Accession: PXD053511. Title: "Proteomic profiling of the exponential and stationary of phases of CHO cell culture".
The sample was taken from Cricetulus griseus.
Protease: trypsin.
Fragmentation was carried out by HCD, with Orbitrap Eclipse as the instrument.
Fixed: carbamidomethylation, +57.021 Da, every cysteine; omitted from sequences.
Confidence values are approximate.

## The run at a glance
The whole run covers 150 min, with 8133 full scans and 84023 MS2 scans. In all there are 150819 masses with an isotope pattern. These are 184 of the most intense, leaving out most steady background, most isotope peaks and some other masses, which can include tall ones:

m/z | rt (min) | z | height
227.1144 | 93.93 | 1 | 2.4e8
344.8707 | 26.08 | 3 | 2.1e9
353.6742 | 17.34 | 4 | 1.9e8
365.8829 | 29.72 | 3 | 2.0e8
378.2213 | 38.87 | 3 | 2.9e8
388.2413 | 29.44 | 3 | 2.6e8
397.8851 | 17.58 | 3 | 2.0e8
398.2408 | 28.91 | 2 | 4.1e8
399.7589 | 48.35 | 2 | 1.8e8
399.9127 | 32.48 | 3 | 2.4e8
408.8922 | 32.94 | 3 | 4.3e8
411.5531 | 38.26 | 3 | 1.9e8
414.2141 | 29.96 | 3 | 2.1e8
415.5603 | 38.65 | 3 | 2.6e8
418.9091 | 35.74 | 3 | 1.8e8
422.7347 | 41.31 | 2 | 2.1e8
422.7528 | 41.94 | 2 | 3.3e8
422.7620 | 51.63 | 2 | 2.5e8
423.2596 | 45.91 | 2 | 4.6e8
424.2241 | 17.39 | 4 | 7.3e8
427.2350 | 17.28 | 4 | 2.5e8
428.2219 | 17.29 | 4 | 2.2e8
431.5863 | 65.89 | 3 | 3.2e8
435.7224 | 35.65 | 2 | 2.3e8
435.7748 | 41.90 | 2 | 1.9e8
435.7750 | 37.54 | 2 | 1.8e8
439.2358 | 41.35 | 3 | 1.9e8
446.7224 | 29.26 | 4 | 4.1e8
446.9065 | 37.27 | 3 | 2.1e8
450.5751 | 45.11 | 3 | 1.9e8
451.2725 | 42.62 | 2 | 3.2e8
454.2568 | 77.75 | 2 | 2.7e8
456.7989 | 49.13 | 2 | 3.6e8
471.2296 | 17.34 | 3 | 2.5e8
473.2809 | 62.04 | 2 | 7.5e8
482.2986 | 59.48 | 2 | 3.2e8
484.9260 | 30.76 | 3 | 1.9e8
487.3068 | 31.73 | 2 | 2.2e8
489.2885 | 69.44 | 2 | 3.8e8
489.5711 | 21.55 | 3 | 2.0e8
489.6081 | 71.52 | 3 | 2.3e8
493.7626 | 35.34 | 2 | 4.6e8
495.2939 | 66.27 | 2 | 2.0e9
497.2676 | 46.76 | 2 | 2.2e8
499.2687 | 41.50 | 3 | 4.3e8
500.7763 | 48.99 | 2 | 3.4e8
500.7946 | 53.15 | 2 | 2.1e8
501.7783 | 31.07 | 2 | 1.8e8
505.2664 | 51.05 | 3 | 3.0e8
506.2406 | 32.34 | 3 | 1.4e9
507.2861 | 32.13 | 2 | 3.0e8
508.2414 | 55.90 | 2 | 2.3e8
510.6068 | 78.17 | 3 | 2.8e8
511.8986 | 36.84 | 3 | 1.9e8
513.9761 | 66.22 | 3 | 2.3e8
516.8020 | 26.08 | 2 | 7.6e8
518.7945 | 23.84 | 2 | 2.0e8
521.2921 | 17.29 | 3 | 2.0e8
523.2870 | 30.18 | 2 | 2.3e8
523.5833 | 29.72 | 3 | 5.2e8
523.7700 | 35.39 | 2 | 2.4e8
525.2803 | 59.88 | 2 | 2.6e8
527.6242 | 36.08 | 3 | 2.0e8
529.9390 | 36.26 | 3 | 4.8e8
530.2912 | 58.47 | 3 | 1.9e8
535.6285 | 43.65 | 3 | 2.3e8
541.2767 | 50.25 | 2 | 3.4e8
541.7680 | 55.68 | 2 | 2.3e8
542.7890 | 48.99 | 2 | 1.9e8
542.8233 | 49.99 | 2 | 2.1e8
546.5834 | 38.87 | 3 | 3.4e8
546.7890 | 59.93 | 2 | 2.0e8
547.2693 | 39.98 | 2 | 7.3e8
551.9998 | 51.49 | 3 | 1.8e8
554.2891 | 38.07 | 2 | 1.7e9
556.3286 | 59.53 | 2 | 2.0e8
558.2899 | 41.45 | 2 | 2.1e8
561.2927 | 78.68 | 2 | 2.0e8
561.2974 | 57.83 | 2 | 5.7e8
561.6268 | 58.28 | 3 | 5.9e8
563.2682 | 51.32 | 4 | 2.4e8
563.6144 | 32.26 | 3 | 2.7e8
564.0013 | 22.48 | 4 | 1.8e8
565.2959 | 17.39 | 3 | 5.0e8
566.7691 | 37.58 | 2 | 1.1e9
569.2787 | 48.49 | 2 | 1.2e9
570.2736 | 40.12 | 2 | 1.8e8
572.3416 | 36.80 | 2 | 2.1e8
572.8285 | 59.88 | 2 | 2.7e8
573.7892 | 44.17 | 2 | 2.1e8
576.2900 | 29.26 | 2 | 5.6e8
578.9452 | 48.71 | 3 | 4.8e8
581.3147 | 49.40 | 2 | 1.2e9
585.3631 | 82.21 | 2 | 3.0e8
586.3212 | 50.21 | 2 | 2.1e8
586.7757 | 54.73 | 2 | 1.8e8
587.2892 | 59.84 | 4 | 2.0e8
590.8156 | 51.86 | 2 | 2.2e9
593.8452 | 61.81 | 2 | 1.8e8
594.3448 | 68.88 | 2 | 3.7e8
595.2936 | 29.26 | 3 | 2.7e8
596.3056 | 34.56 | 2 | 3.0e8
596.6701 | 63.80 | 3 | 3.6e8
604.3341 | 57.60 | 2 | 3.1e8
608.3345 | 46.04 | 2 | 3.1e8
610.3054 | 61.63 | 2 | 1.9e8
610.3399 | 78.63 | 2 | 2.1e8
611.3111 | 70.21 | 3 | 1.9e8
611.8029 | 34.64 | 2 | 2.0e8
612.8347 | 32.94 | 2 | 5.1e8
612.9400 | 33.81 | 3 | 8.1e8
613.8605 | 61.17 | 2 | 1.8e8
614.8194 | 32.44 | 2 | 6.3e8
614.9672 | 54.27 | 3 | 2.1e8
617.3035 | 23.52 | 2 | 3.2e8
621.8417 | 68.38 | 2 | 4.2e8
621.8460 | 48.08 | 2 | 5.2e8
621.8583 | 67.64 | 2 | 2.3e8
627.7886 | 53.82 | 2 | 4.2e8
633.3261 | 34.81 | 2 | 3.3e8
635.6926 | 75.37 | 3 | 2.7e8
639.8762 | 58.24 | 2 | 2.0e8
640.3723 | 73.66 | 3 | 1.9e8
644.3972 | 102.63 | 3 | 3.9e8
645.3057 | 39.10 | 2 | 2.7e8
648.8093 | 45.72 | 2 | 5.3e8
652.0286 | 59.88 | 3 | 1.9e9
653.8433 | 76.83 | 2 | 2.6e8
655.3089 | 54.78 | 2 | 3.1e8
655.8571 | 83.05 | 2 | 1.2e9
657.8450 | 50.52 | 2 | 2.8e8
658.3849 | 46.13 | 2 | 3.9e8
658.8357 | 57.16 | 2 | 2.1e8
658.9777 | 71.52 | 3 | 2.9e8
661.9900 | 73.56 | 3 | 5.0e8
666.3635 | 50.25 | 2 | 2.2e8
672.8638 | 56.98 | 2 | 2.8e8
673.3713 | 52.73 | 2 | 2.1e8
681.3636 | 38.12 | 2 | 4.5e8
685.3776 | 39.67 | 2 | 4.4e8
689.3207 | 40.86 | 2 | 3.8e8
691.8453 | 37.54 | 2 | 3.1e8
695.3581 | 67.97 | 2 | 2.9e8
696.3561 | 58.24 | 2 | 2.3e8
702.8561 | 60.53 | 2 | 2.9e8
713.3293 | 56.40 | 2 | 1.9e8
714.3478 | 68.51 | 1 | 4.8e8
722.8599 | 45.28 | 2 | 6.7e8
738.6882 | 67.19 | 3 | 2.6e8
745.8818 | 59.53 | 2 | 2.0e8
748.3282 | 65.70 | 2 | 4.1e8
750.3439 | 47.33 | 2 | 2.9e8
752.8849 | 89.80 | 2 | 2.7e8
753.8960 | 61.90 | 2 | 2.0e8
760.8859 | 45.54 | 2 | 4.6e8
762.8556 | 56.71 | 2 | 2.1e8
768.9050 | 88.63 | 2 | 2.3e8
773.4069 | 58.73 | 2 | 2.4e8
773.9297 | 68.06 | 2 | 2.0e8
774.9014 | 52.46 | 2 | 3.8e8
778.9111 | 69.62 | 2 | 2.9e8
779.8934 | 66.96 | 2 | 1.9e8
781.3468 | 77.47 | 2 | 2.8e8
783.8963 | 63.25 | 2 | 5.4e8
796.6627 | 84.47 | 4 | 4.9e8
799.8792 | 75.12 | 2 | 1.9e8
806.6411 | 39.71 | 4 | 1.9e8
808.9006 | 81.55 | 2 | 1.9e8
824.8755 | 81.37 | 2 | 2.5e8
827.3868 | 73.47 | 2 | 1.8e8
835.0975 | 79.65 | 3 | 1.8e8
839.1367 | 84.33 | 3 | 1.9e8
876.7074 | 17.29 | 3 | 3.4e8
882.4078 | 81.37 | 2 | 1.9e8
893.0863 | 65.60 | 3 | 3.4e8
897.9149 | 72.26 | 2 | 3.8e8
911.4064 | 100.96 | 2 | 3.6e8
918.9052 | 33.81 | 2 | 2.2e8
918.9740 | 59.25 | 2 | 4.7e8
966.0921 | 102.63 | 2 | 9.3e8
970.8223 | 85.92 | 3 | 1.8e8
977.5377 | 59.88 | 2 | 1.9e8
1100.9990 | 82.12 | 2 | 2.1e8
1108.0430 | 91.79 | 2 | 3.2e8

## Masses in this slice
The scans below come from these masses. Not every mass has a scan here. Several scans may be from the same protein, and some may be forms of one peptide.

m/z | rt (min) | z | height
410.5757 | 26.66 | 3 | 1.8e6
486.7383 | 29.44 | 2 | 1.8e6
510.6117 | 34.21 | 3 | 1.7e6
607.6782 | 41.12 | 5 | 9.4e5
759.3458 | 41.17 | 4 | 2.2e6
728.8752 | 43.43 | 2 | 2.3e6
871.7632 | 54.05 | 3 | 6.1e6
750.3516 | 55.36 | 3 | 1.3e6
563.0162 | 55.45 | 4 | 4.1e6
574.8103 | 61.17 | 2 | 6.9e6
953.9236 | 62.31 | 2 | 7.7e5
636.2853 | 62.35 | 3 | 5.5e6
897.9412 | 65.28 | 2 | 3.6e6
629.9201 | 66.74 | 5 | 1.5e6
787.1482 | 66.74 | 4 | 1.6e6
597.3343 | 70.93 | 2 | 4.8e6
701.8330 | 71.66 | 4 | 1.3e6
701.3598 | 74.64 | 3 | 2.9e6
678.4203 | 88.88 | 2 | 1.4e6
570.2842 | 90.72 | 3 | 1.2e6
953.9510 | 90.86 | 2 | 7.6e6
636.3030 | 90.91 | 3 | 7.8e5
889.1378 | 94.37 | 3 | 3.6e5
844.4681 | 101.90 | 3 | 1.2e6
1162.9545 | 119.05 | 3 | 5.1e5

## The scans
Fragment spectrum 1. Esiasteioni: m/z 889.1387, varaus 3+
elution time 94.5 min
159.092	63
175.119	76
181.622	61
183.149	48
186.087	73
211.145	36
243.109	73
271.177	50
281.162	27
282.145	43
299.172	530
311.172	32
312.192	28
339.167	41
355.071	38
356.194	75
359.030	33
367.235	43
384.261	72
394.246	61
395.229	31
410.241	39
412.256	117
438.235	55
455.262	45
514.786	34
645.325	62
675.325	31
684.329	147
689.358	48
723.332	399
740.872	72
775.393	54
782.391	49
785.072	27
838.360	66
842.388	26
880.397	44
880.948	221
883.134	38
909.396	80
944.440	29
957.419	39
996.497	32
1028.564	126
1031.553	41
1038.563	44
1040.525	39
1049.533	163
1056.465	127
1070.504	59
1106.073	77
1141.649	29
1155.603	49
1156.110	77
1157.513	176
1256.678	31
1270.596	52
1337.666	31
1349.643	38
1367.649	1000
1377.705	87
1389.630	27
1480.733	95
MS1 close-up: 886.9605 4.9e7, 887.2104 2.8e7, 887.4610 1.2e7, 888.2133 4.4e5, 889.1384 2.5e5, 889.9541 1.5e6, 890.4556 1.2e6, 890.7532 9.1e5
Call: QNIVLPSDDKGELDLPLENLDLSK
Assignment confidence: 0.90
Source protein: OTU domain-containing protein 4 (Otud4, A0A8C2QDI9)
Ion assignments:
- b2, 243.109
- b3-17, 339.167
- b3, 356.194
- b4-17, 438.235
- b4, 455.262
- y9(2+), 514.786
- prec-18(3+), 883.134
- y9, 1028.564
- y19-18(2+), 1040.525
- y19(2+), 1049.533
- y20(2+), 1106.073
- y10, 1141.649
- y21(2+), 1155.603
- y21(2+)+i, 1156.110
- y11, 1256.678
Probably mixed in: QGLLPLTFADPSDYNK (2+, m/z 889.95): b2 186.087, b3 299.172, b4 412.256, y6 723.332, y7 838.360, y8 909.396, y9 1056.465, y10 1157.513, y11 1270.596, y12 1367.649, y13 1480.733

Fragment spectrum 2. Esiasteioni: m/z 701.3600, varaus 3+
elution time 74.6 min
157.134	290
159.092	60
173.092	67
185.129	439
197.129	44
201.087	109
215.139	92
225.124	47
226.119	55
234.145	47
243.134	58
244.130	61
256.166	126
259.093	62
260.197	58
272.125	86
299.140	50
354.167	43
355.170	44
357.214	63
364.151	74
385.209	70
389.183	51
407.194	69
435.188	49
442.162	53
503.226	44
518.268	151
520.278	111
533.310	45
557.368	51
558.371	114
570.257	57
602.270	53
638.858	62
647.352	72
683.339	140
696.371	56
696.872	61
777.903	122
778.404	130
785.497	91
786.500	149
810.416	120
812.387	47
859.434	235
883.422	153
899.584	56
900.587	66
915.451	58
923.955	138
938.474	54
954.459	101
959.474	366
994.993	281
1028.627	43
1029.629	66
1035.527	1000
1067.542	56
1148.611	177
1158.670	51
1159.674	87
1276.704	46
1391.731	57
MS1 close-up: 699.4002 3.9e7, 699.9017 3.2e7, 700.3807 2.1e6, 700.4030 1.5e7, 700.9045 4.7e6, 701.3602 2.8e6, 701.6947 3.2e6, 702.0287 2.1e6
Call: IAAEYYDKLPQYNSWIK
Assignment confidence: 0.99
Source protein: Sphingolipid delta(4)-desaturase DES1 (Degs1, A0A3L7HKN4)
Ion assignments:
- a2, 157.134
- imm. W, 159.092
- internal AE-28, 173.092
- b2, 185.129
- internal AE, 201.087
- internal PQ, 226.119
- internal DK, 244.130
- b3, 256.166
- y2, 260.197
- internal AAE, 272.125
- a4, 357.214
- internal AEY, 364.151
- b4, 385.209
- internal PQY, 389.183
- internal YDK, 407.194
- internal AAEY, 435.188
- internal YYD, 442.162
- internal PQYN, 503.226
- y8(2+), 518.268
- internal YDKL, 520.278
- y4, 533.310
- internal YYDK, 570.257
- y10(2+), 638.858
- y5, 647.352
- y11(2+), 696.371
- y11(2+)+i, 696.872
- y12(2+), 777.903
- y12(2+)+i, 778.404
- y6, 810.416
- y13(2+), 859.434
- y14-17(2+), 915.451
- y14(2+), 923.955
- y7, 938.474
- b8, 954.459
- y15(2+), 959.474
- y16(2+), 994.993
- y8, 1035.527
- b9, 1067.542
- y9, 1148.611
- y10, 1276.704
- y11, 1391.731

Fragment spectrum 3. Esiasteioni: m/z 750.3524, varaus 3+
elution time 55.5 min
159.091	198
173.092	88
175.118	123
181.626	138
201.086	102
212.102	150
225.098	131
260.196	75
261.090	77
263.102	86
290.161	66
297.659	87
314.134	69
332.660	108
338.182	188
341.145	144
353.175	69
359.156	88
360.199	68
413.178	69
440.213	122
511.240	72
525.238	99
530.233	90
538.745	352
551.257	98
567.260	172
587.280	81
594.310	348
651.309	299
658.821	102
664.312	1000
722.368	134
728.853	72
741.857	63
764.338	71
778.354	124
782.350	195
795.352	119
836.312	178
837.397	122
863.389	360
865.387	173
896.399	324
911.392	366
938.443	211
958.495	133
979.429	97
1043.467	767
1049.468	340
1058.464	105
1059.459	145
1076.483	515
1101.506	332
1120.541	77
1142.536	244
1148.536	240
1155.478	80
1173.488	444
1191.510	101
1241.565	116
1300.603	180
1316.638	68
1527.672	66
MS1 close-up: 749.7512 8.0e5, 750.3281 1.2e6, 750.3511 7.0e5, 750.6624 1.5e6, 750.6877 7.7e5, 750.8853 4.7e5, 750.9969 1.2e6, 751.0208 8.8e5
Call: VSREDFEWVYTDQPHANR
Assignment confidence: 0.99
Source protein: Sphingolipid delta(4)-desaturase DES1 (Degs1, A0A3L7HKN4)
Ion assignments:
- imm. W, 159.091
- y1, 175.118
- y5(2+), 297.659
- internal DQP, 341.145
- y6-17(2+), 353.175
- y3, 360.199
- b8(2+), 525.238
- y9(2+), 551.257
- b5, 587.280
- y5, 594.310
- y6, 722.368
- b12(2+), 764.338
- y7, 837.397
- b7, 863.389
- y8, 938.443
- b8, 1049.468
- y9, 1101.506
- a9, 1120.541
- b9, 1148.536
- b12, 1527.672
Probably mixed in: HSIPSEMEFDPNSNPPCYK (3+, m/z 750.33): b2 225.098, b3 338.182, y4 567.260, b6 651.309, y5 664.312, y6 778.354, b7 782.350, y7 865.387, b8 911.392, y8 979.429, b9 1058.464, y9 1076.483, b10 1173.488, y10 1191.510

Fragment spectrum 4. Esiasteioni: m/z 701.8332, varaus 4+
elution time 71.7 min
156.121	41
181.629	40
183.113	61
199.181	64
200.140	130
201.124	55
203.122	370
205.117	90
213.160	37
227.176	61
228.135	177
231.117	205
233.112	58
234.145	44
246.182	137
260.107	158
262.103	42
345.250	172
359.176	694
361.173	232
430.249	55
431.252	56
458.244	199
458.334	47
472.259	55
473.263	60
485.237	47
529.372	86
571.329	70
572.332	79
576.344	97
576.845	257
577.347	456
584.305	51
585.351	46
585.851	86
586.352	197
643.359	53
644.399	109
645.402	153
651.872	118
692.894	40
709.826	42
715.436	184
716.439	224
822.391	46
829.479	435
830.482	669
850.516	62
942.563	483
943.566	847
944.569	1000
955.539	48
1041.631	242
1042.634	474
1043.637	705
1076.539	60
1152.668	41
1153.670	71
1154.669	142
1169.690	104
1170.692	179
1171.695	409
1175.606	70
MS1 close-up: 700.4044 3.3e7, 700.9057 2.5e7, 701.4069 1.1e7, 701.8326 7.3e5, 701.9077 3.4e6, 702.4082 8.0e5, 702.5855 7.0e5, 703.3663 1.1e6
Call: VTVSHPFMTSADLMEAQHLCSLDSK
Assignment confidence: 0.60
Runners-up: other (0.40)
Source protein: Origin recognition complex subunit 4 (ORC4, Q4U3P8), if the peptide is right
Ion assignments:
- b2-18, 183.113
- b2, 201.124
- y2, 234.145
- y12(2+), 709.826
- y7, 822.391
Probably mixed in: VMQVLNADAIVVK (2+, m/z 700.41): b2 231.117, y2 246.182, y3 345.250, b3 359.176, b4 458.244, y4 458.334, y5 529.372, b5 571.329, y6 644.399, y7 715.436, y8 829.479, y9 942.563, y10 1041.631, y11 1169.690

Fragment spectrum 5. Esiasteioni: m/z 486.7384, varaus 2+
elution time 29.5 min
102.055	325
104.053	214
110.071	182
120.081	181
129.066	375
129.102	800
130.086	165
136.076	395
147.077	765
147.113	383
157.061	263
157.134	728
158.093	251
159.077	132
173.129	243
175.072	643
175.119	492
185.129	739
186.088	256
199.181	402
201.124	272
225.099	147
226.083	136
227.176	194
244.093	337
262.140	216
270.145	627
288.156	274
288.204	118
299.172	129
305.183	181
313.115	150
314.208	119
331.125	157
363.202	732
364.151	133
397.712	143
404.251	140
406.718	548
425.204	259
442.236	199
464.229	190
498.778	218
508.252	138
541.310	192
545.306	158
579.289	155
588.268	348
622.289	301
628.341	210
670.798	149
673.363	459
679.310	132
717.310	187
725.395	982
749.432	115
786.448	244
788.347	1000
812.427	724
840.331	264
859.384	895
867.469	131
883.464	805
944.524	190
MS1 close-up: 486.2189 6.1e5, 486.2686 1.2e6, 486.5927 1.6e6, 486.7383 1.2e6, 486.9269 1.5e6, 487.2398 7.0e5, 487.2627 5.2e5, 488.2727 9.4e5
Relative to scan 2, the neutral mass is about 1129.60 Da lighter. Shared peaks include scan 2's b2. Shifted by that mass: that scan's y10 to 147.113 (y1 here), y11 to 262.140 (y2 here).
Call: IAAEYYDK
Assignment confidence: 0.99
Source protein: Sphingolipid delta(4)-desaturase DES1 (Degs1, A0A3L7HKN4)
Ion assignments:
- imm. E, 102.055
- y1-18, 129.102
- y1-17, 130.086
- imm. Y, 136.076
- y1, 147.113
- a2, 157.134
- b2, 185.129
- y2, 262.140
- internal AEY, 364.151
- y3, 425.204
- y4, 588.268
- y5, 717.310
- y6, 788.347
- y7, 859.384
Probably mixed in: SSSSLLASPSHVSAK (3+, m/z 486.59): b2 175.072, y3 305.183, y4 404.251, y5 541.310, y6 628.341, y7 725.395, y8 812.427, y9 883.464

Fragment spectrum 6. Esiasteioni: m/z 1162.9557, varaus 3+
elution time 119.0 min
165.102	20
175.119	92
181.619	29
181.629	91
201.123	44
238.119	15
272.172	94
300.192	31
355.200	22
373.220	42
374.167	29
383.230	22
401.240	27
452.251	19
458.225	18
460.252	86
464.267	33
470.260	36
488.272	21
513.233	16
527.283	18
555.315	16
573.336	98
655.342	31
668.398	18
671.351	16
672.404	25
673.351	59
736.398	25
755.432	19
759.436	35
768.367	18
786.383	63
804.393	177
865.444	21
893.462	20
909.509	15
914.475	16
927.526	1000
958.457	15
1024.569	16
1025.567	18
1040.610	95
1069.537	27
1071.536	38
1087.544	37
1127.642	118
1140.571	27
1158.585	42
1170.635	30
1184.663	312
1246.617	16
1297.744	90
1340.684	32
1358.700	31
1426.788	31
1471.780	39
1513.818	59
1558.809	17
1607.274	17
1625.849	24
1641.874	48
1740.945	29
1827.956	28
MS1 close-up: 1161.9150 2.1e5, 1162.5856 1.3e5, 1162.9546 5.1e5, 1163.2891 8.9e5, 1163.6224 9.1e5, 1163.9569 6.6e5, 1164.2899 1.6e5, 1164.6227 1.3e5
Call: SLVTSGQMPSVASILSTSVQSELGSIPASVISTPR
Assignment confidence: 0.99
Source protein: Amine oxidase (LOC100760815, A0A9J7GLQ8)
Ion assignments:
- y1, 175.119
- b2, 201.123
- y2, 272.172
- b3, 300.192
- internal PSVA, 355.200
- y3, 373.220
- internal TSGQ, 374.167
- b4-18, 383.230
- b4, 401.240
- internal QSEL, 458.225
- y4, 460.252
- y9(2+), 464.267
- b5-18, 470.260
- b5, 488.272
- b6-18, 527.283
- internal PSVASI, 555.315
- y5, 573.336
- b7-18, 655.342
- y6, 672.404
- b7, 673.351
- y7, 759.436
- b8-18, 786.383
- b8, 804.393
- y9-18, 909.509
- y9, 927.526
- y10, 1040.610
- b11-18, 1069.537
- b11, 1087.544
- y11, 1127.642
- b12-18, 1140.571
- b12, 1158.585
- y12, 1184.663
- y13, 1297.744
- b14-18, 1340.684
- b14, 1358.700
- y14, 1426.788
- b15, 1471.780
- y15, 1513.818
- b16, 1558.809
- y16, 1641.874
- y17, 1740.945

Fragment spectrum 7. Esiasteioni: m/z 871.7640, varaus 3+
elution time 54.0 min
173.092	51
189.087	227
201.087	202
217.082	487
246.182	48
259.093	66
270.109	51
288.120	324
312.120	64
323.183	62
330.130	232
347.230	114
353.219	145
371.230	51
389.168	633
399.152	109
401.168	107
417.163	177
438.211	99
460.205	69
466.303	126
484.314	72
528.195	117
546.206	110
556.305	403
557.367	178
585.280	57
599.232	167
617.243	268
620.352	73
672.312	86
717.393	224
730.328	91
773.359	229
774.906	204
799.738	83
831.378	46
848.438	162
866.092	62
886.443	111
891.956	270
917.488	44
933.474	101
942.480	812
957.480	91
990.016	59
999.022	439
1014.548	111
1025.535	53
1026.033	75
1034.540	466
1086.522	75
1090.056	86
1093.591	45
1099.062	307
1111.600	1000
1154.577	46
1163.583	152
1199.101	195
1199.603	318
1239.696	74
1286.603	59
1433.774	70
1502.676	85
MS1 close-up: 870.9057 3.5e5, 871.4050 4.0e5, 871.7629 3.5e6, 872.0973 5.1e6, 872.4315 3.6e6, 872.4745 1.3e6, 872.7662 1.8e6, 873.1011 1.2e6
Call: unidentified

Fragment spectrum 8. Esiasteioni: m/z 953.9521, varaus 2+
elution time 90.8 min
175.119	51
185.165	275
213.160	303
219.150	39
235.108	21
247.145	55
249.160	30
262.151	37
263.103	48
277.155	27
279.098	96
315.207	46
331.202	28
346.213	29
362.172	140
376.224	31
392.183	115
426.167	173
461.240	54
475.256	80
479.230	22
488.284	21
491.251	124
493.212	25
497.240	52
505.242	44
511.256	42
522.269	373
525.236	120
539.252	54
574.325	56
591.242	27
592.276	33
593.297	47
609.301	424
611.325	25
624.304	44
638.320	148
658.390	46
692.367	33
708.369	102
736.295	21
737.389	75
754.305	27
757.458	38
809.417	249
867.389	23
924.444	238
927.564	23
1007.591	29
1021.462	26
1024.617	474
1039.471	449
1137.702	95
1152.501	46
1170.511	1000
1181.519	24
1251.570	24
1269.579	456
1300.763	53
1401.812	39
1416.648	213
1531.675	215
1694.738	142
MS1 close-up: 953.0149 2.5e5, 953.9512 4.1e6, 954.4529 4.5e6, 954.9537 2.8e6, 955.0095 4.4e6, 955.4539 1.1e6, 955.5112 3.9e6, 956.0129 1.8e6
Call: VLYDFVMDDTVSPYSR
Assignment confidence: 0.99
Source protein: Sphingolipid delta(4)-desaturase DES1 (Degs1, A0A3L7HKN4)
Ion assignments:
- y1, 175.119
- a2, 185.165
- b2, 213.160
- internal FV-28, 219.150
- internal DF-28, 235.108
- internal FV, 247.145
- internal LY-28, 249.160
- y2, 262.151
- internal DF, 263.103
- internal LY, 277.155
- internal YD, 279.098
- internal DFV, 362.172
- b3, 376.224
- internal LYD, 392.183
- internal YDF, 426.167
- b4, 491.251
- internal DFVM, 493.212
- y4-17, 505.242
- y4, 522.269
- internal YDFV, 525.236
- internal LYDF, 539.252
- y5-17, 592.276
- y5, 609.301
- b5, 638.320
- y6, 708.369
- b6, 737.389
- y7, 809.417
- y8, 924.444
- y9-18, 1021.462
- y9, 1039.471
- y10-18, 1152.501
- y10, 1170.511
- b10-18, 1181.519
- y11-18, 1251.570
- y11, 1269.579
- y12, 1416.648
- y13, 1531.675
- y14, 1694.738

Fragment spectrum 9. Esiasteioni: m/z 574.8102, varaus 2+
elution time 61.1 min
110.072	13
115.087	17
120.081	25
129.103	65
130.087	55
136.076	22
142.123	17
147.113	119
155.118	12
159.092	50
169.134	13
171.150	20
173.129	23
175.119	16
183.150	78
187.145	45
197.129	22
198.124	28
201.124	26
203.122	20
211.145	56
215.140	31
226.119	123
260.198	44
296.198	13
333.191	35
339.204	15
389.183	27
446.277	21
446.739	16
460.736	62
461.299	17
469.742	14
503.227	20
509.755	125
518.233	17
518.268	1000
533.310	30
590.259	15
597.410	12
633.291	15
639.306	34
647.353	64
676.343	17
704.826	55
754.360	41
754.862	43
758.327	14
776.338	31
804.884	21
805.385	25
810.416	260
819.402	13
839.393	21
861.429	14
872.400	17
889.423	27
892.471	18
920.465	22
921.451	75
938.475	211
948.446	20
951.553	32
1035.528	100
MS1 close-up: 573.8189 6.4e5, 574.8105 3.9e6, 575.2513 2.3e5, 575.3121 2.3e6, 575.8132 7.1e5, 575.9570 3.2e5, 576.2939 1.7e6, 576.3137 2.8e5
Compared with scan 2, the neutral mass is about 953.45 Da lighter. The peaks in common include scan 2's y2, y4, y5, y6, y7, y8 and y8(2+).
Call: LPQYNSWIK
Assignment confidence: 0.99
Source protein: Sphingolipid delta(4)-desaturase DES1 (Degs1, A0A3L7HKN4)
Ion assignments:
- y1-18, 129.103
- y1-17, 130.087
- imm. Y, 136.076
- y1, 147.113
- imm. W, 159.092
- a2, 183.150
- internal PQ-28, 198.124
- b2, 211.145
- internal PQ, 226.119
- y2, 260.198
- b3, 339.204
- internal PQY, 389.183
- y3, 446.277
- y7-18(2+), 460.736
- y7(2+), 469.742
- internal PQYN, 503.227
- y8-17(2+), 509.755
- y8(2+), 518.268
- y4, 533.310
- internal PQYNS, 590.259
- y5, 647.353
- internal PQYNSW, 776.338
- y6, 810.416
- a7, 861.429
- b7-17, 872.400
- b7, 889.423
- y7-18, 920.465
- y7-17, 921.451
- y7, 938.475
- y8, 1035.528

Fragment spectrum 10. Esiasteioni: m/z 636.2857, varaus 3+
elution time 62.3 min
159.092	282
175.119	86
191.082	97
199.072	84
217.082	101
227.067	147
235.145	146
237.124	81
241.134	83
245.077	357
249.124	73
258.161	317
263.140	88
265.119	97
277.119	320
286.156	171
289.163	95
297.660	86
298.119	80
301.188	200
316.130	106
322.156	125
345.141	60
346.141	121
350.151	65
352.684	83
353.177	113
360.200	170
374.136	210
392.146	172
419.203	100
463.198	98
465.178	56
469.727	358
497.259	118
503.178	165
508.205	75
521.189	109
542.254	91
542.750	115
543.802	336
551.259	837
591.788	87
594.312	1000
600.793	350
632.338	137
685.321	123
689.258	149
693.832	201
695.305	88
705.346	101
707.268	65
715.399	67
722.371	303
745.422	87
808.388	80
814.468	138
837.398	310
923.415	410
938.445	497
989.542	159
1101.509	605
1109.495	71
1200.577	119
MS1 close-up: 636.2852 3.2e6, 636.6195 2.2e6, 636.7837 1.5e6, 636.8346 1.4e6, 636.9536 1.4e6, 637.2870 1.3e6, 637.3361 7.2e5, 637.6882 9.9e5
Relative to scan 3, the neutral mass is about 342.20 Da lighter. The peaks in common include scan 3's y3, y5, y5(2+), y6, y7, y8, y9 and y9(2+). Shifted by that mass: scan 3's b5 to 245.077 (b2 here), b7 to 521.189 (b4 here), b8 to 707.268 (b5 here).
Call: EDFEWVYTDQPHANR
Assignment confidence: 0.99
Source protein: Sphingolipid delta(4)-desaturase DES1 (Degs1, A0A3L7HKN4)
Ion assignments:
- imm. W, 159.092
- y1, 175.119
- a2, 217.082
- b2-18, 227.067
- internal VY-28, 235.145
- internal YT-28, 237.124
- b2, 245.077
- internal FE-28, 249.124
- internal WV-28, 258.161
- internal VY, 263.140
- internal YT, 265.119
- internal FE, 277.119
- internal WV, 286.156
- y2, 289.163
- y5(2+), 297.660
- internal EW-18, 298.119
- internal EW, 316.130
- internal TDQ, 345.141
- y6-17(2+), 353.177
- y3, 360.200
- b3-18, 374.136
- b3, 392.146
- y7(2+), 419.203
- internal FEW, 463.198
- y8(2+), 469.727
- y4, 497.259
- b4-18, 503.178
- internal YTDQ, 508.205
- b4, 521.189
- y9-18(2+), 542.254
- y9-17(2+), 542.750
- y9(2+), 551.259
- y10-18(2+), 591.788
- y5, 594.312
- y10(2+), 600.793
- y11-17(2+), 685.321
- b5-18, 689.258
- y11(2+), 693.832
- y6-17, 705.346
- b5, 707.268
- y6, 722.371
- y7, 837.398
- y8, 938.445
- y9, 1101.509
- y10, 1200.577
Probably mixed in: YWDLMNSSEK (2+, m/z 636.78): b2 350.151, b3 465.178, y6 695.305, y7 808.388, y8 923.415, y9 1109.495

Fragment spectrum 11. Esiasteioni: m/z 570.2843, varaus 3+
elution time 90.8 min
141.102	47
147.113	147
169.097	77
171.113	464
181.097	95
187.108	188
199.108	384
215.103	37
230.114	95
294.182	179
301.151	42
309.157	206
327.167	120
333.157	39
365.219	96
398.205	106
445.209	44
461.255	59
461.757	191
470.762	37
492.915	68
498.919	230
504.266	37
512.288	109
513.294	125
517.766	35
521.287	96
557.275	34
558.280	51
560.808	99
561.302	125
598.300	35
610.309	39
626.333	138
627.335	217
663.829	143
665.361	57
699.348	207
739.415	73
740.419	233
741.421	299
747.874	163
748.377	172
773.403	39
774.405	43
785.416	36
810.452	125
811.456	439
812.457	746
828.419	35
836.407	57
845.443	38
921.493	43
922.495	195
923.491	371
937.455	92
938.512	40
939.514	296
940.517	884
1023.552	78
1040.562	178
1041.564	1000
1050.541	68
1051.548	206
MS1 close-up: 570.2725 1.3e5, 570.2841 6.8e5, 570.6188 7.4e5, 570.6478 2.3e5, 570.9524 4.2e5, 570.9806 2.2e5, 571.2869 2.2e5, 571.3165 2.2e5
Call: DVPAFEITHTFFER
Assignment confidence: 0.90
Source protein: Amine oxidase (LOC100760815, A0A9J7GLQ8)
Ion assignments:
- a2, 187.108
- b2, 215.103
- y12(3+), 498.919
- y4, 598.300
- y10(2+), 663.829
- y5, 699.348
- y12(2+), 747.874
- y12(2+)+i, 748.377
- y6, 836.407
- y7, 937.455
- y8, 1050.541

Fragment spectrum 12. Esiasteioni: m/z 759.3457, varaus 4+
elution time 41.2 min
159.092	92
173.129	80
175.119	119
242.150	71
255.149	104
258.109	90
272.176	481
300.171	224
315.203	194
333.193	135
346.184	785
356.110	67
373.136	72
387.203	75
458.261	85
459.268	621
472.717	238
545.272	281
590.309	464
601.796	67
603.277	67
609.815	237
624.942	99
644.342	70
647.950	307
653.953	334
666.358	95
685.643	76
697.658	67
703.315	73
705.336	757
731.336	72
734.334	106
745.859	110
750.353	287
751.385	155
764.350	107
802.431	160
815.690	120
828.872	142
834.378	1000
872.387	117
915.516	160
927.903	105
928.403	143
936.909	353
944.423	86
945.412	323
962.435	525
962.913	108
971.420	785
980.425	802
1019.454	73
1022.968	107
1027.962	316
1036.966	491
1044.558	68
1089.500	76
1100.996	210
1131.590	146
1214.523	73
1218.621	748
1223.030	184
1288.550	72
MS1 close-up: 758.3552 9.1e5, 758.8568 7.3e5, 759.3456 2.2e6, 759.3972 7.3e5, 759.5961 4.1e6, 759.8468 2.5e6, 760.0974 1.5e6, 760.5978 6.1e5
Call: KLTDTSKDEENHEESESLQEDMLGNR
Assignment confidence: 0.99
Source protein: Cell division cycle and apoptosis regulator protein 1 (Ccar1, A0A8C2MN40)
Ion assignments:
- y1, 175.119
- internal LQ, 242.150
- internal QE, 258.109
- y3, 346.184
- internal EEN, 373.136
- b4, 458.261
- y4, 459.268
- y8-18(2+), 472.717
- y5, 590.309
- b16(3+), 624.942
- b17(3+), 653.953
- y6, 705.336
- b19(3+), 734.334
- b13(2+), 764.350
- b21(3+), 815.690
- b14(2+), 828.872
- y7, 834.378
- b15(2+), 872.387
- b16-18(2+), 927.903
- b16-17(2+), 928.403
- b16(2+), 936.909
- y8-17, 945.412
- y8, 962.435
- b17-18(2+), 971.420
- b17(2+), 980.425
- b18-18(2+), 1027.962
- b18(2+), 1036.966
- b19(2+), 1100.996
- b21-17(2+), 1214.523
- b21(2+), 1223.030
- b22(2+), 1288.550
Probably mixed in: WLSSEIEETKPAK (2+, m/z 759.40): b2 300.171, y3 315.203, b3 387.203, b5 603.277, y7 802.431, y8 915.516, y9 1044.558, y10 1131.590, y11 1218.621

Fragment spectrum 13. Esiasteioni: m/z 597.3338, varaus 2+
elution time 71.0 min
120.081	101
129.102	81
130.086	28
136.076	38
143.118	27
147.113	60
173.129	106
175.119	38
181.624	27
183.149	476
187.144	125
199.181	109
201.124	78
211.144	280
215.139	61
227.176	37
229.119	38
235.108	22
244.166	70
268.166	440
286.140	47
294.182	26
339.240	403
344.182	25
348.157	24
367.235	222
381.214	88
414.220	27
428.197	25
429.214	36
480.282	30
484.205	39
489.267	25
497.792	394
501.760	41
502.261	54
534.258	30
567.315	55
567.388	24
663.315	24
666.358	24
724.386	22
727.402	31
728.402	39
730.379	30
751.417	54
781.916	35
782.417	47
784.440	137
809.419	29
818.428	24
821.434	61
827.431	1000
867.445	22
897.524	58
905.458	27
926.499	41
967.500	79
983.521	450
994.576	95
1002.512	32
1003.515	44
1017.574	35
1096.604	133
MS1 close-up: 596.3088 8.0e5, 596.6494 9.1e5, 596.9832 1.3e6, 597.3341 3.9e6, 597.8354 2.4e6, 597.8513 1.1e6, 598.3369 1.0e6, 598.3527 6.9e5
Call: PLGVPYSVSFK
Assignment confidence: 0.99
Source protein: Sphingolipid delta(4)-desaturase DES1 (Degs1, A0A3L7HKN4)
Ion assignments:
- imm. F, 120.081
- y1-18, 129.102
- y1-17, 130.086
- imm. Y, 136.076
- y1, 147.113
- a2, 183.149
- b2, 211.144
- internal SF, 235.108
- b3, 268.166
- y2, 294.182
- a4, 339.240
- internal PYS, 348.157
- b4, 367.235
- y3, 381.214
- y7(2+), 414.220
- y4, 480.282
- internal PYSVS, 534.258
- y5, 567.315
- y6, 730.379
- y7-18, 809.419
- y7, 827.431
- y8, 926.499
- y9, 983.521
- y10, 1096.604

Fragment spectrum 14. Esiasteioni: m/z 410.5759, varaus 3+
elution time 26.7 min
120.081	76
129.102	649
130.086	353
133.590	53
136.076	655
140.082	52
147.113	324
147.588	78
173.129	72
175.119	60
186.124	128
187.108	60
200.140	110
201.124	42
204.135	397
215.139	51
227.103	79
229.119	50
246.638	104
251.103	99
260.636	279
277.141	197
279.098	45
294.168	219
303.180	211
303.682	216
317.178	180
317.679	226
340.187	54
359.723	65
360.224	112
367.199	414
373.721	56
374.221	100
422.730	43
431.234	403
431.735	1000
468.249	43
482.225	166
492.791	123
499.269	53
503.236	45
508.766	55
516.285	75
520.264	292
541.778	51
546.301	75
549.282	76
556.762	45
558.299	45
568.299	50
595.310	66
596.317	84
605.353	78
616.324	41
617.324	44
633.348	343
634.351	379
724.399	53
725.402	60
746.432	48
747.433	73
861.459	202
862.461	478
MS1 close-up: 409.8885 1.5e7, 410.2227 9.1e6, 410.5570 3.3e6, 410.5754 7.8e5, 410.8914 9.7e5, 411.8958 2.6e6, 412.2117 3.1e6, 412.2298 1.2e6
Call: NIEIKDELKK
Assignment confidence: 0.60
Runners-up: other (0.40)
Source protein: RIKEN cDNA B230219D22 gene (C3H5orf24, G3H159), if the peptide is right
Ion assignments:
- y1-18, 129.102
- y1-17, 130.086
- y1, 147.113
- a2, 200.140
- y8-18(2+), 492.791
Probably mixed in: HRPELIDYGK (3+, m/z 409.89): y2 204.135, b2 294.168, y3 367.199, y4 482.225, b4 520.264, y5 595.310, b5 633.348, b6 746.432, b7 861.459

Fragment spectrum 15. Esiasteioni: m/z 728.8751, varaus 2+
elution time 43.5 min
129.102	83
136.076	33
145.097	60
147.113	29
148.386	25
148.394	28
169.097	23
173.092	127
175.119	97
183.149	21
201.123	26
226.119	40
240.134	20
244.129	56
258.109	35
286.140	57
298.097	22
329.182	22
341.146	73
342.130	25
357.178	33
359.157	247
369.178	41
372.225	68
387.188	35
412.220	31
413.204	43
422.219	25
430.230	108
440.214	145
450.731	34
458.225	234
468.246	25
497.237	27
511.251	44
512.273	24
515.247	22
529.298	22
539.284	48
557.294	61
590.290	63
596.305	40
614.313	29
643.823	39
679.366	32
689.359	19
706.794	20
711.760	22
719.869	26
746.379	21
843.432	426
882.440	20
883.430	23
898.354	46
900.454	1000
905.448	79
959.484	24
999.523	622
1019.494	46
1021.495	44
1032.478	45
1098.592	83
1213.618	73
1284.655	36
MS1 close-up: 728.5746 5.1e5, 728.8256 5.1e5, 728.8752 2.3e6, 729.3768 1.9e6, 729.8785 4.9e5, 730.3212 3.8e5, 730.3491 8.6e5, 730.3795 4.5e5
Call: TAADVVGPGVNSVDR
Assignment confidence: 0.99
Source protein: OTU domain-containing protein 4 (Otud4, A0A8C2QDI9)
Ion assignments:
- a2, 145.097
- b2, 173.092
- y1, 175.119
- b3-18, 226.119
- b3, 244.129
- internal AAD, 258.109
- internal ADV, 286.140
- b4-18, 341.146
- internal AADV, 357.178
- b4, 359.157
- y8(2+), 422.219
- a5, 430.230
- b5-18, 440.214
- y9(2+), 450.731
- b5, 458.225
- a6, 529.298
- b6-18, 539.284
- b6, 557.294
- y5, 590.290
- b7-18, 596.305
- b7, 614.313
- y6, 689.359
- prec-18(2+), 719.869
- y7, 746.379
- y8, 843.432
- y9-18, 882.440
- y9-17, 883.430
- y9, 900.454
- y10, 999.523
- y11, 1098.592
- y12, 1213.618
- y13, 1284.655

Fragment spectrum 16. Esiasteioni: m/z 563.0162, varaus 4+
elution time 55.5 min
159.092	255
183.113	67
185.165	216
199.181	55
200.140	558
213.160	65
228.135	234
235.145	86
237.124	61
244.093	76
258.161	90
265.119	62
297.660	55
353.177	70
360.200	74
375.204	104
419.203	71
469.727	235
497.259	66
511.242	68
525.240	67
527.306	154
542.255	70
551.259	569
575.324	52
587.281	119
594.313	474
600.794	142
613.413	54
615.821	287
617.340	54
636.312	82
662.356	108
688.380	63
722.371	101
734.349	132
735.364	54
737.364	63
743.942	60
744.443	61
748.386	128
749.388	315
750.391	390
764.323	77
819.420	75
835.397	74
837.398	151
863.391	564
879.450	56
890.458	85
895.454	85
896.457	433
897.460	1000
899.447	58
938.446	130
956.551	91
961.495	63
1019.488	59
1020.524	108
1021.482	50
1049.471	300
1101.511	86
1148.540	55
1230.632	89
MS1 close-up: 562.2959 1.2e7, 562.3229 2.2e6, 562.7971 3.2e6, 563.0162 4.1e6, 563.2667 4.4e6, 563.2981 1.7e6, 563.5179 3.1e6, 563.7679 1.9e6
Same neutral mass as scan 3, at another charge and at about the same time. Recurring here: scan 3's y3, y5, y5(2+), y6, y7, y8, y9 and y9(2+).
Call: VSREDFEWVYTDQPHANR
Assignment confidence: 0.99
Source protein: Sphingolipid delta(4)-desaturase DES1 (Degs1, A0A3L7HKN4)
Ion assignments:
- imm. W, 159.092
- y5(2+), 297.660
- y6-17(2+), 353.177
- y3, 360.200
- y7(2+), 419.203
- y8(2+), 469.727
- y4, 497.259
- b8(2+), 525.240
- y9-18(2+), 542.255
- y9(2+), 551.259
- b5, 587.281
- y5, 594.313
- y10(2+), 600.794
- y6, 722.371
- b6, 734.349
- a7, 835.397
- y7, 837.398
- b7, 863.391
- y8, 938.446
- a8, 1021.482
- b8, 1049.471
- y9, 1101.511
- b9, 1148.540

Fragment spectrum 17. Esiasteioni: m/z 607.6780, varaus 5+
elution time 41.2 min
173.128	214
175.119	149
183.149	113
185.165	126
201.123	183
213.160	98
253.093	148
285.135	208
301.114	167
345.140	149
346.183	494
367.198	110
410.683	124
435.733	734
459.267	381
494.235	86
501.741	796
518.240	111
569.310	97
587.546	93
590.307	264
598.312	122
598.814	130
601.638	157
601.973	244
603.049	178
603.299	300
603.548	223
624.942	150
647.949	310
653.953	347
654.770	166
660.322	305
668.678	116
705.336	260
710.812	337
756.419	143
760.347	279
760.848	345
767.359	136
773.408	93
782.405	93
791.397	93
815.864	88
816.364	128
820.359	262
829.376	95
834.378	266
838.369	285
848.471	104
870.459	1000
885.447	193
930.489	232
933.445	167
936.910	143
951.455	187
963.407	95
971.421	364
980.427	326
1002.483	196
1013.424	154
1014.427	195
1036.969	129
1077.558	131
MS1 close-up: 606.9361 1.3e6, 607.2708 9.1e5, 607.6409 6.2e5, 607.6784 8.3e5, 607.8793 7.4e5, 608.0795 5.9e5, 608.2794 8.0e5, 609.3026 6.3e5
Same neutral mass as scan 12, in a different charge state and at about the same time. Shared peaks include that scan's b17(3+), b18(2+), y1, y3, y4, y5, y6 and y7.
Call: KLTDTSKDEENHEESESLQEDMLGNR
Assignment confidence: 0.90
Source protein: Cell division cycle and apoptosis regulator protein 1 (Ccar1, A0A8C2MN40)
Ion assignments:
- y1, 175.119
- y3, 346.183
- y4, 459.267
- y5, 590.307
- b16(3+), 624.942
- b17(3+), 653.953
- y6, 705.336
- b7-18, 756.419
- y7-18, 816.364
- b14-17(2+), 820.359
- y7, 834.378
- b16(2+), 936.910
- b17-18(2+), 971.421
- b17(2+), 980.427
- b18(2+), 1036.969

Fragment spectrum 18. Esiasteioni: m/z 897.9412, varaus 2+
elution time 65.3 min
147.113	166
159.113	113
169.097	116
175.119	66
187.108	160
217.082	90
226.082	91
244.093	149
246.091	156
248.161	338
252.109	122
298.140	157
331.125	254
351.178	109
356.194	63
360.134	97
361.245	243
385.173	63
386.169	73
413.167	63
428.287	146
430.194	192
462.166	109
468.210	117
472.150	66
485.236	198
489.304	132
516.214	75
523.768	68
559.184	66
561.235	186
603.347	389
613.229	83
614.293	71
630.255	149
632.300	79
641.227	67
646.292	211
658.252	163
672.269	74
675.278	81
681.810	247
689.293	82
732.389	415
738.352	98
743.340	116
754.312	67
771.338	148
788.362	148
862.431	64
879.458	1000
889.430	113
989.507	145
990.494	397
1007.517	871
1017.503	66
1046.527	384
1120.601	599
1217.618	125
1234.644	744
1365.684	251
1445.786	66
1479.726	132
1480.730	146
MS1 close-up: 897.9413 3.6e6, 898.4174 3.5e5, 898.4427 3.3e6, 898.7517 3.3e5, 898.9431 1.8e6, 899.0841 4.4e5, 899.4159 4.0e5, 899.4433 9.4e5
Call: VSENMNLQFENQLTK
Assignment confidence: 0.99
Source protein: Cell division cycle and apoptosis regulator protein 1 (Ccar1, A0A8C2MN40)
Ion assignments:
- y1, 147.113
- a2, 159.113
- b2-18, 169.097
- b2, 187.108
- internal SE, 217.082
- internal EN-18, 226.082
- internal EN, 244.093
- internal NM, 246.091
- y2, 248.161
- b3-18, 298.140
- internal SEN, 331.125
- internal NLQ, 356.194
- internal NMN, 360.134
- y3, 361.245
- b4-17, 413.167
- b4, 430.194
- internal SENM, 462.166
- internal ENQL, 485.236
- y4, 489.304
- b5, 561.235
- y5, 603.347
- b6-17, 658.252
- b6, 675.278
- y6, 732.389
- b7-17, 771.338
- b7, 788.362
- y7-17, 862.431
- y7, 879.458
- prec-17(2+), 889.430
- y8-18, 989.507
- y8-17, 990.494
- y8, 1007.517
- y9, 1120.601
- y10-17, 1217.618
- y10, 1234.644
- y11, 1365.684
- y12, 1479.726
- y12+i, 1480.730

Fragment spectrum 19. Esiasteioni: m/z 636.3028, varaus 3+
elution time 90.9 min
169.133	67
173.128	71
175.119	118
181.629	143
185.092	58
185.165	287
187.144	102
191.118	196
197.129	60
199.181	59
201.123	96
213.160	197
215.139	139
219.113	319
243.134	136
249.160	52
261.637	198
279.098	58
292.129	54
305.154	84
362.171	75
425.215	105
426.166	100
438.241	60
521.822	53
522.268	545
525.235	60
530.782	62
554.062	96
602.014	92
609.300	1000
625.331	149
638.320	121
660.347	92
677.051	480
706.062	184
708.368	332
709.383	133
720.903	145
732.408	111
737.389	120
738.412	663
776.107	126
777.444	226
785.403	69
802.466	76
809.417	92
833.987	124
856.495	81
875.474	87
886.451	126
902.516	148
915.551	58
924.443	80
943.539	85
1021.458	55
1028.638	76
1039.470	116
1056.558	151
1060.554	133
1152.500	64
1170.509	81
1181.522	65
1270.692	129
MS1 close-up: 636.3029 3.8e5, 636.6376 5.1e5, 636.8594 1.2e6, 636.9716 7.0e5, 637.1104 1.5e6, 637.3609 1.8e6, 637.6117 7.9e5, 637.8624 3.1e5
Same neutral mass as scan 8, in a different charge state and at about the same time. Shared peaks include scan 8's y1, y4, y5, y6, y7, y8, y9 and y10.
Call: VLYDFVMDDTVSPYSR
Assignment confidence: 0.99
Source protein: Sphingolipid delta(4)-desaturase DES1 (Degs1, A0A3L7HKN4)
Ion assignments:
- y1, 175.119
- a2, 185.165
- b2, 213.160
- y4(2+), 261.637
- y5(2+), 305.154
- internal DFV, 362.171
- y3, 425.215
- internal YDF, 426.166
- y4, 522.268
- internal YDFV, 525.235
- y5, 609.300
- b5, 638.320
- y6, 708.368
- b6, 737.389
- y7, 809.417
- y8, 924.443
- y9-18, 1021.458
- y9, 1039.470
- y10-18, 1152.500
- y10, 1170.509
- b10-18, 1181.522
Probably mixed in: FALPSPQHILGLPIGQHIYLSSR (4+, m/z 636.86): b2 219.113, y5 625.331, y6 738.412, y7 875.474, y9 1060.554, y11 1270.692

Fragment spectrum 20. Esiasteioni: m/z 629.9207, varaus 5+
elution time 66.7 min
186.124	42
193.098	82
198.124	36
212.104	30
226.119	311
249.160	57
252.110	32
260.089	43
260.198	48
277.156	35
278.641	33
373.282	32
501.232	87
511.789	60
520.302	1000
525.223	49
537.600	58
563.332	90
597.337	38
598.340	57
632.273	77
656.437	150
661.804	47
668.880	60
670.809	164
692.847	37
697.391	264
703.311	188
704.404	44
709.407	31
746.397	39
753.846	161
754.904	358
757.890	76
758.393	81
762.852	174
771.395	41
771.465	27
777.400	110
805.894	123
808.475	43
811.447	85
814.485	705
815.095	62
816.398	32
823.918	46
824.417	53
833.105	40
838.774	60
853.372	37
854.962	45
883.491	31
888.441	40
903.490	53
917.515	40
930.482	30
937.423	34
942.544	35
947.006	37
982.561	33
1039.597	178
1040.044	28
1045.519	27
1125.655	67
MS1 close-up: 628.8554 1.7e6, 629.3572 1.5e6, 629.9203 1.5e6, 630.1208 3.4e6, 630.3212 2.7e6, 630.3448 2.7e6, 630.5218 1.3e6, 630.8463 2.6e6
Call: GKDEAMAIGGHWSPSLDGPNPEKDPSVLIK
Assignment confidence: 0.99
Source protein: Cell division cycle and apoptosis regulator protein 1 (Ccar1, A0A8C2MN40)
Ion assignments:
- b2, 186.124
- internal PN, 212.104
- internal GGH, 252.110
- y2, 260.198
- y3, 373.282
- b5, 501.232
- y10(2+), 563.332
- b6, 632.273
- y6, 656.437
- b13-18(2+), 661.804
- y12(2+), 668.880
- b13(2+), 670.809
- y13(2+), 697.391
- b7, 703.311
- y14-17(2+), 746.397
- b15-18(2+), 753.846
- y14(2+), 754.904
- y21(3+), 758.393
- b15(2+), 762.852
- y7, 771.465
- y22(3+), 777.400
- y15(2+), 811.447
- y23(3+), 815.095
- b8, 816.398
- y24(3+), 838.774
- y16(2+), 854.962
- y17(2+), 903.490
- y18(2+), 947.006
- y19(2+), 1040.044
- y10, 1125.655

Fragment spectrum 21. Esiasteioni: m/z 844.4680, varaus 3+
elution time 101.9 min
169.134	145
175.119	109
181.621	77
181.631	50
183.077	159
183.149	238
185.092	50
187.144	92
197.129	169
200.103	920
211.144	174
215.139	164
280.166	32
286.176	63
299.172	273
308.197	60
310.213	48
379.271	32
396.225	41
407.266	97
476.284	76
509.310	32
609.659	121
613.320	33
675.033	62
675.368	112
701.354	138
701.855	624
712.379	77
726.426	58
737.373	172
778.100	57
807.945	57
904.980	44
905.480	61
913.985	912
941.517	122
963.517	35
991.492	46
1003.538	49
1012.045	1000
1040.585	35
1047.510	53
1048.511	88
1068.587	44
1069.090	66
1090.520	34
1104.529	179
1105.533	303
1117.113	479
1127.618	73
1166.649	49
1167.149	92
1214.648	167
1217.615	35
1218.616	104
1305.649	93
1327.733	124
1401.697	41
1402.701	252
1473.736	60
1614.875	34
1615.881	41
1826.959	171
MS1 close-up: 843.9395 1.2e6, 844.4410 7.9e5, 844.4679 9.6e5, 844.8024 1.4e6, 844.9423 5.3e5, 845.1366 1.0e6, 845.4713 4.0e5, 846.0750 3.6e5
Call: AQVPIPVPDSSILSSVSQHLSTLR
Assignment confidence: 0.99
Source protein: Amine oxidase (LOC100760815, A0A9J7GLQ8)
Ion assignments:
- internal VP-28, 169.134
- y1, 175.119
- b2-17, 183.077
- internal PI-28, 183.149
- internal TL-28, 187.144
- internal VP, 197.129
- b2, 200.103
- internal PI, 211.144
- internal TL, 215.139
- b3, 299.172
- internal PIP, 308.197
- internal VPI, 310.213
- b4, 396.225
- internal VPIP, 407.266
- y4, 476.284
- b5, 509.310
- internal PDSSIL, 613.320
- y6, 726.426
- y22(3+), 778.100
- y15(2+), 807.945
- y17-18(2+), 904.980
- y17-18(2+)+i, 905.480
- y17(2+), 913.985
- y8, 941.517
- y18(2+), 963.517
- y19-17(2+), 1003.538
- y19(2+), 1012.045
- y9, 1040.585
- y20(2+), 1068.587
- y20(2+)+i, 1069.090
- y21(2+), 1117.113
- y10, 1127.618
- y22(2+), 1166.649
- y22(2+)+i, 1167.149
- y11, 1214.648
- y12, 1327.733
- y15, 1614.875
- y15+i, 1615.881
- y17, 1826.959

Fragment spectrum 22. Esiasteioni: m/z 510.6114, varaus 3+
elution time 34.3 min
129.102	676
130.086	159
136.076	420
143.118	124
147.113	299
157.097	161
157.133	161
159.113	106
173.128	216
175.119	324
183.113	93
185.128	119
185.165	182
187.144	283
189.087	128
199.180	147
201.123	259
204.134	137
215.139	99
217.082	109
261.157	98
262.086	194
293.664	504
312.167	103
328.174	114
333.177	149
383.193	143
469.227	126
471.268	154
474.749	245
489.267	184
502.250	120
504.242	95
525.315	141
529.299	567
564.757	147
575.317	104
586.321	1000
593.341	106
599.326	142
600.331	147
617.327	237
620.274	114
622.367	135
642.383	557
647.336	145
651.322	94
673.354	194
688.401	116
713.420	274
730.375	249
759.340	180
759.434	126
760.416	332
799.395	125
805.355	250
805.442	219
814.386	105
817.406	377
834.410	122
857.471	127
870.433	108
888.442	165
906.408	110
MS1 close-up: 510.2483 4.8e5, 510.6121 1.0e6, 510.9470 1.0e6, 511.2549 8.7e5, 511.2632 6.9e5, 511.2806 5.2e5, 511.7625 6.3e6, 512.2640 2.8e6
Call: KTDIALASGSPGVEGK
Assignment confidence: 0.99
Source protein: OTU domain-containing protein 4 (Otud4, A0A8C2QDI9)
Ion assignments:
- y1-18, 129.102
- y1-17, 130.086
- y1, 147.113
- internal GV, 157.097
- internal IA-28, 157.133
- internal IA, 185.128
- internal TD-28, 189.087
- y2, 204.134
- internal TD, 217.082
- y6(2+), 293.664
- y7-18(2+), 328.174
- y3, 333.177
- internal PGVE, 383.193
- y5, 489.267
- b5, 529.299
- y6, 586.321
- b13(2+), 599.326
- b6, 642.383
- y7, 673.354
- b7, 713.420
- y8, 730.375
- y9-18, 799.395
- y9, 817.406
- b9, 857.471
- y10-18, 870.433
- y10, 888.442

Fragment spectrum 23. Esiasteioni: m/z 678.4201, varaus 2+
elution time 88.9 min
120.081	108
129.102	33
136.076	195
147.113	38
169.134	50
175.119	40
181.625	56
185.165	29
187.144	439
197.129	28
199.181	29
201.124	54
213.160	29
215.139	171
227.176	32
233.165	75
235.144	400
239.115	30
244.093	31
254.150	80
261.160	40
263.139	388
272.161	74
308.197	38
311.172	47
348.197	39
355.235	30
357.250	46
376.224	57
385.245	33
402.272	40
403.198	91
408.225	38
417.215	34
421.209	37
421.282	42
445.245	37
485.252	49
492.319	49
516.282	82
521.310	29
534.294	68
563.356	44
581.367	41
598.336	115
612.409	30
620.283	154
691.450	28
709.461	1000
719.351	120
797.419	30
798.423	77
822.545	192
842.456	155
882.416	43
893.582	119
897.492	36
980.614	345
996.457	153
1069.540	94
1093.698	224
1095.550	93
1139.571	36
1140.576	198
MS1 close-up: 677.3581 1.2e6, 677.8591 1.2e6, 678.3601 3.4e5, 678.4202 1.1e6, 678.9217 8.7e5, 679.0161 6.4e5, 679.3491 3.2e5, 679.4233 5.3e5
Call: YVISAIPPILAAK
Assignment confidence: 0.99
Source protein: Amine oxidase (LOC100760815, A0A9J7GLQ8)
Ion assignments:
- y1-18, 129.102
- imm. Y, 136.076
- y1, 147.113
- internal VI-28, 185.165
- internal IL-28, 199.181
- y2-17, 201.124
- internal VI, 213.160
- internal IL, 227.176
- a2, 235.144
- b2, 263.139
- y3-17, 272.161
- internal IPP, 308.197
- y7(2+), 355.235
- b3, 376.224
- y4-17, 385.245
- y4, 402.272
- internal IPPI, 421.282
- b4-18, 445.245
- internal PPILA, 492.319
- b5-18, 516.282
- b5, 534.294
- internal PPILAA, 563.356
- y6, 612.409
- y7, 709.461
- y8, 822.545
- y9, 893.582
- y10, 980.614
- y11, 1093.698
Probably mixed in: THFVLPFPVNYVGECVR (3+, m/z 678.68): y1 175.119, b2 239.115, b4 485.252, b5 598.336, y5 620.283, y6 719.351, b7 842.456, y7 882.416, y8 996.457

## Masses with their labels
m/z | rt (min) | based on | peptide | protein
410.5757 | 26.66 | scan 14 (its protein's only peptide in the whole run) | NIEIKDELKK (uncertain) | C3H5orf24, if the peptide is right (rests on one peptide)
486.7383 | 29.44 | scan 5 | IAAEYYDK | Degs1
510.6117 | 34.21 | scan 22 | KTDIALASGSPGVEGK | Otud4
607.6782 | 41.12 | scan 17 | KLTDTSKDEENHEESESLQEDMLGNR | Ccar1
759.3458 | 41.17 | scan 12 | KLTDTSKDEENHEESESLQEDMLGNR | Ccar1
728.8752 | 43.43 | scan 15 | TAADVVGPGVNSVDR | Otud4
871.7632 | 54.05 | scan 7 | not assigned | -
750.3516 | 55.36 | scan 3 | VSREDFEWVYTDQPHANR | Degs1
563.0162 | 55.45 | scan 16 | VSREDFEWVYTDQPHANR | Degs1
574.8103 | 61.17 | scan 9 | LPQYNSWIK | Degs1
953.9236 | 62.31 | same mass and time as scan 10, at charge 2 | EDFEWVYTDQPHANR | Degs1
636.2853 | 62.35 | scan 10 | EDFEWVYTDQPHANR | Degs1
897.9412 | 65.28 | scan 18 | VSENMNLQFENQLTK | Ccar1
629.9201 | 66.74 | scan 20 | GKDEAMAIGGHWSPSLDGPNPEKDPSVLIK | Ccar1
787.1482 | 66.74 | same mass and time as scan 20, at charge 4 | GKDEAMAIGGHWSPSLDGPNPEKDPSVLIK | Ccar1
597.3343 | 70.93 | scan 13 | PLGVPYSVSFK | Degs1
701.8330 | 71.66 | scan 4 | VTVSHPFMTSADLMEAQHLCSLDSK (uncertain) | ORC4, if the peptide is right
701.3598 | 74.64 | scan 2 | IAAEYYDKLPQYNSWIK | Degs1
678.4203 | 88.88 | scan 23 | YVISAIPPILAAK | Amine oxidase (A0A9J7GLQ8)
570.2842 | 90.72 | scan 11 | DVPAFEITHTFFER | Amine oxidase (A0A9J7GLQ8)
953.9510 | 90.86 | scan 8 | VLYDFVMDDTVSPYSR | Degs1
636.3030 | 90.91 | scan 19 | VLYDFVMDDTVSPYSR | Degs1
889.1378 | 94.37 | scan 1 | QNIVLPSDDKGELDLPLENLDLSK | Otud4
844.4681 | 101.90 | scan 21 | AQVPIPVPDSSILSSVSQHLSTLR | Amine oxidase (A0A9J7GLQ8)
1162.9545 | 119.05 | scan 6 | SLVTSGQMPSVASILSTSVQSELGSIPASVISTPR | Amine oxidase (A0A9J7GLQ8)

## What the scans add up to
- Scans 1, 15 and 22: 3 peptides of OTU domain-containing protein 4 (Otud4, A0A8C2QDI9). These scans cover residues 872-895, 938-953 and 993-1007 of its 1106 residues.
- Scans 2, 3, 5, 8, 9, 10, 13, 16 and 19: 7 peptides of Sphingolipid delta(4)-desaturase DES1 (Degs1, A0A3L7HKN4). These scans cover residues 5-22, 115-125 and 279-311 of its 323 residues.
- Scans 6, 11, 21 and 23: 4 peptides of Amine oxidase (LOC100760815, A0A9J7GLQ8). These scans cover residues 114-137, 152-186, 644-656 and 856-869 of its 903 residues.
- Scans 12, 17, 18 and 20: 3 peptides of Cell division cycle and apoptosis regulator protein 1 (Ccar1, A0A8C2MN40). These scans cover residues 493-522, 978-1003 and 1099-1113 of its 1150 residues.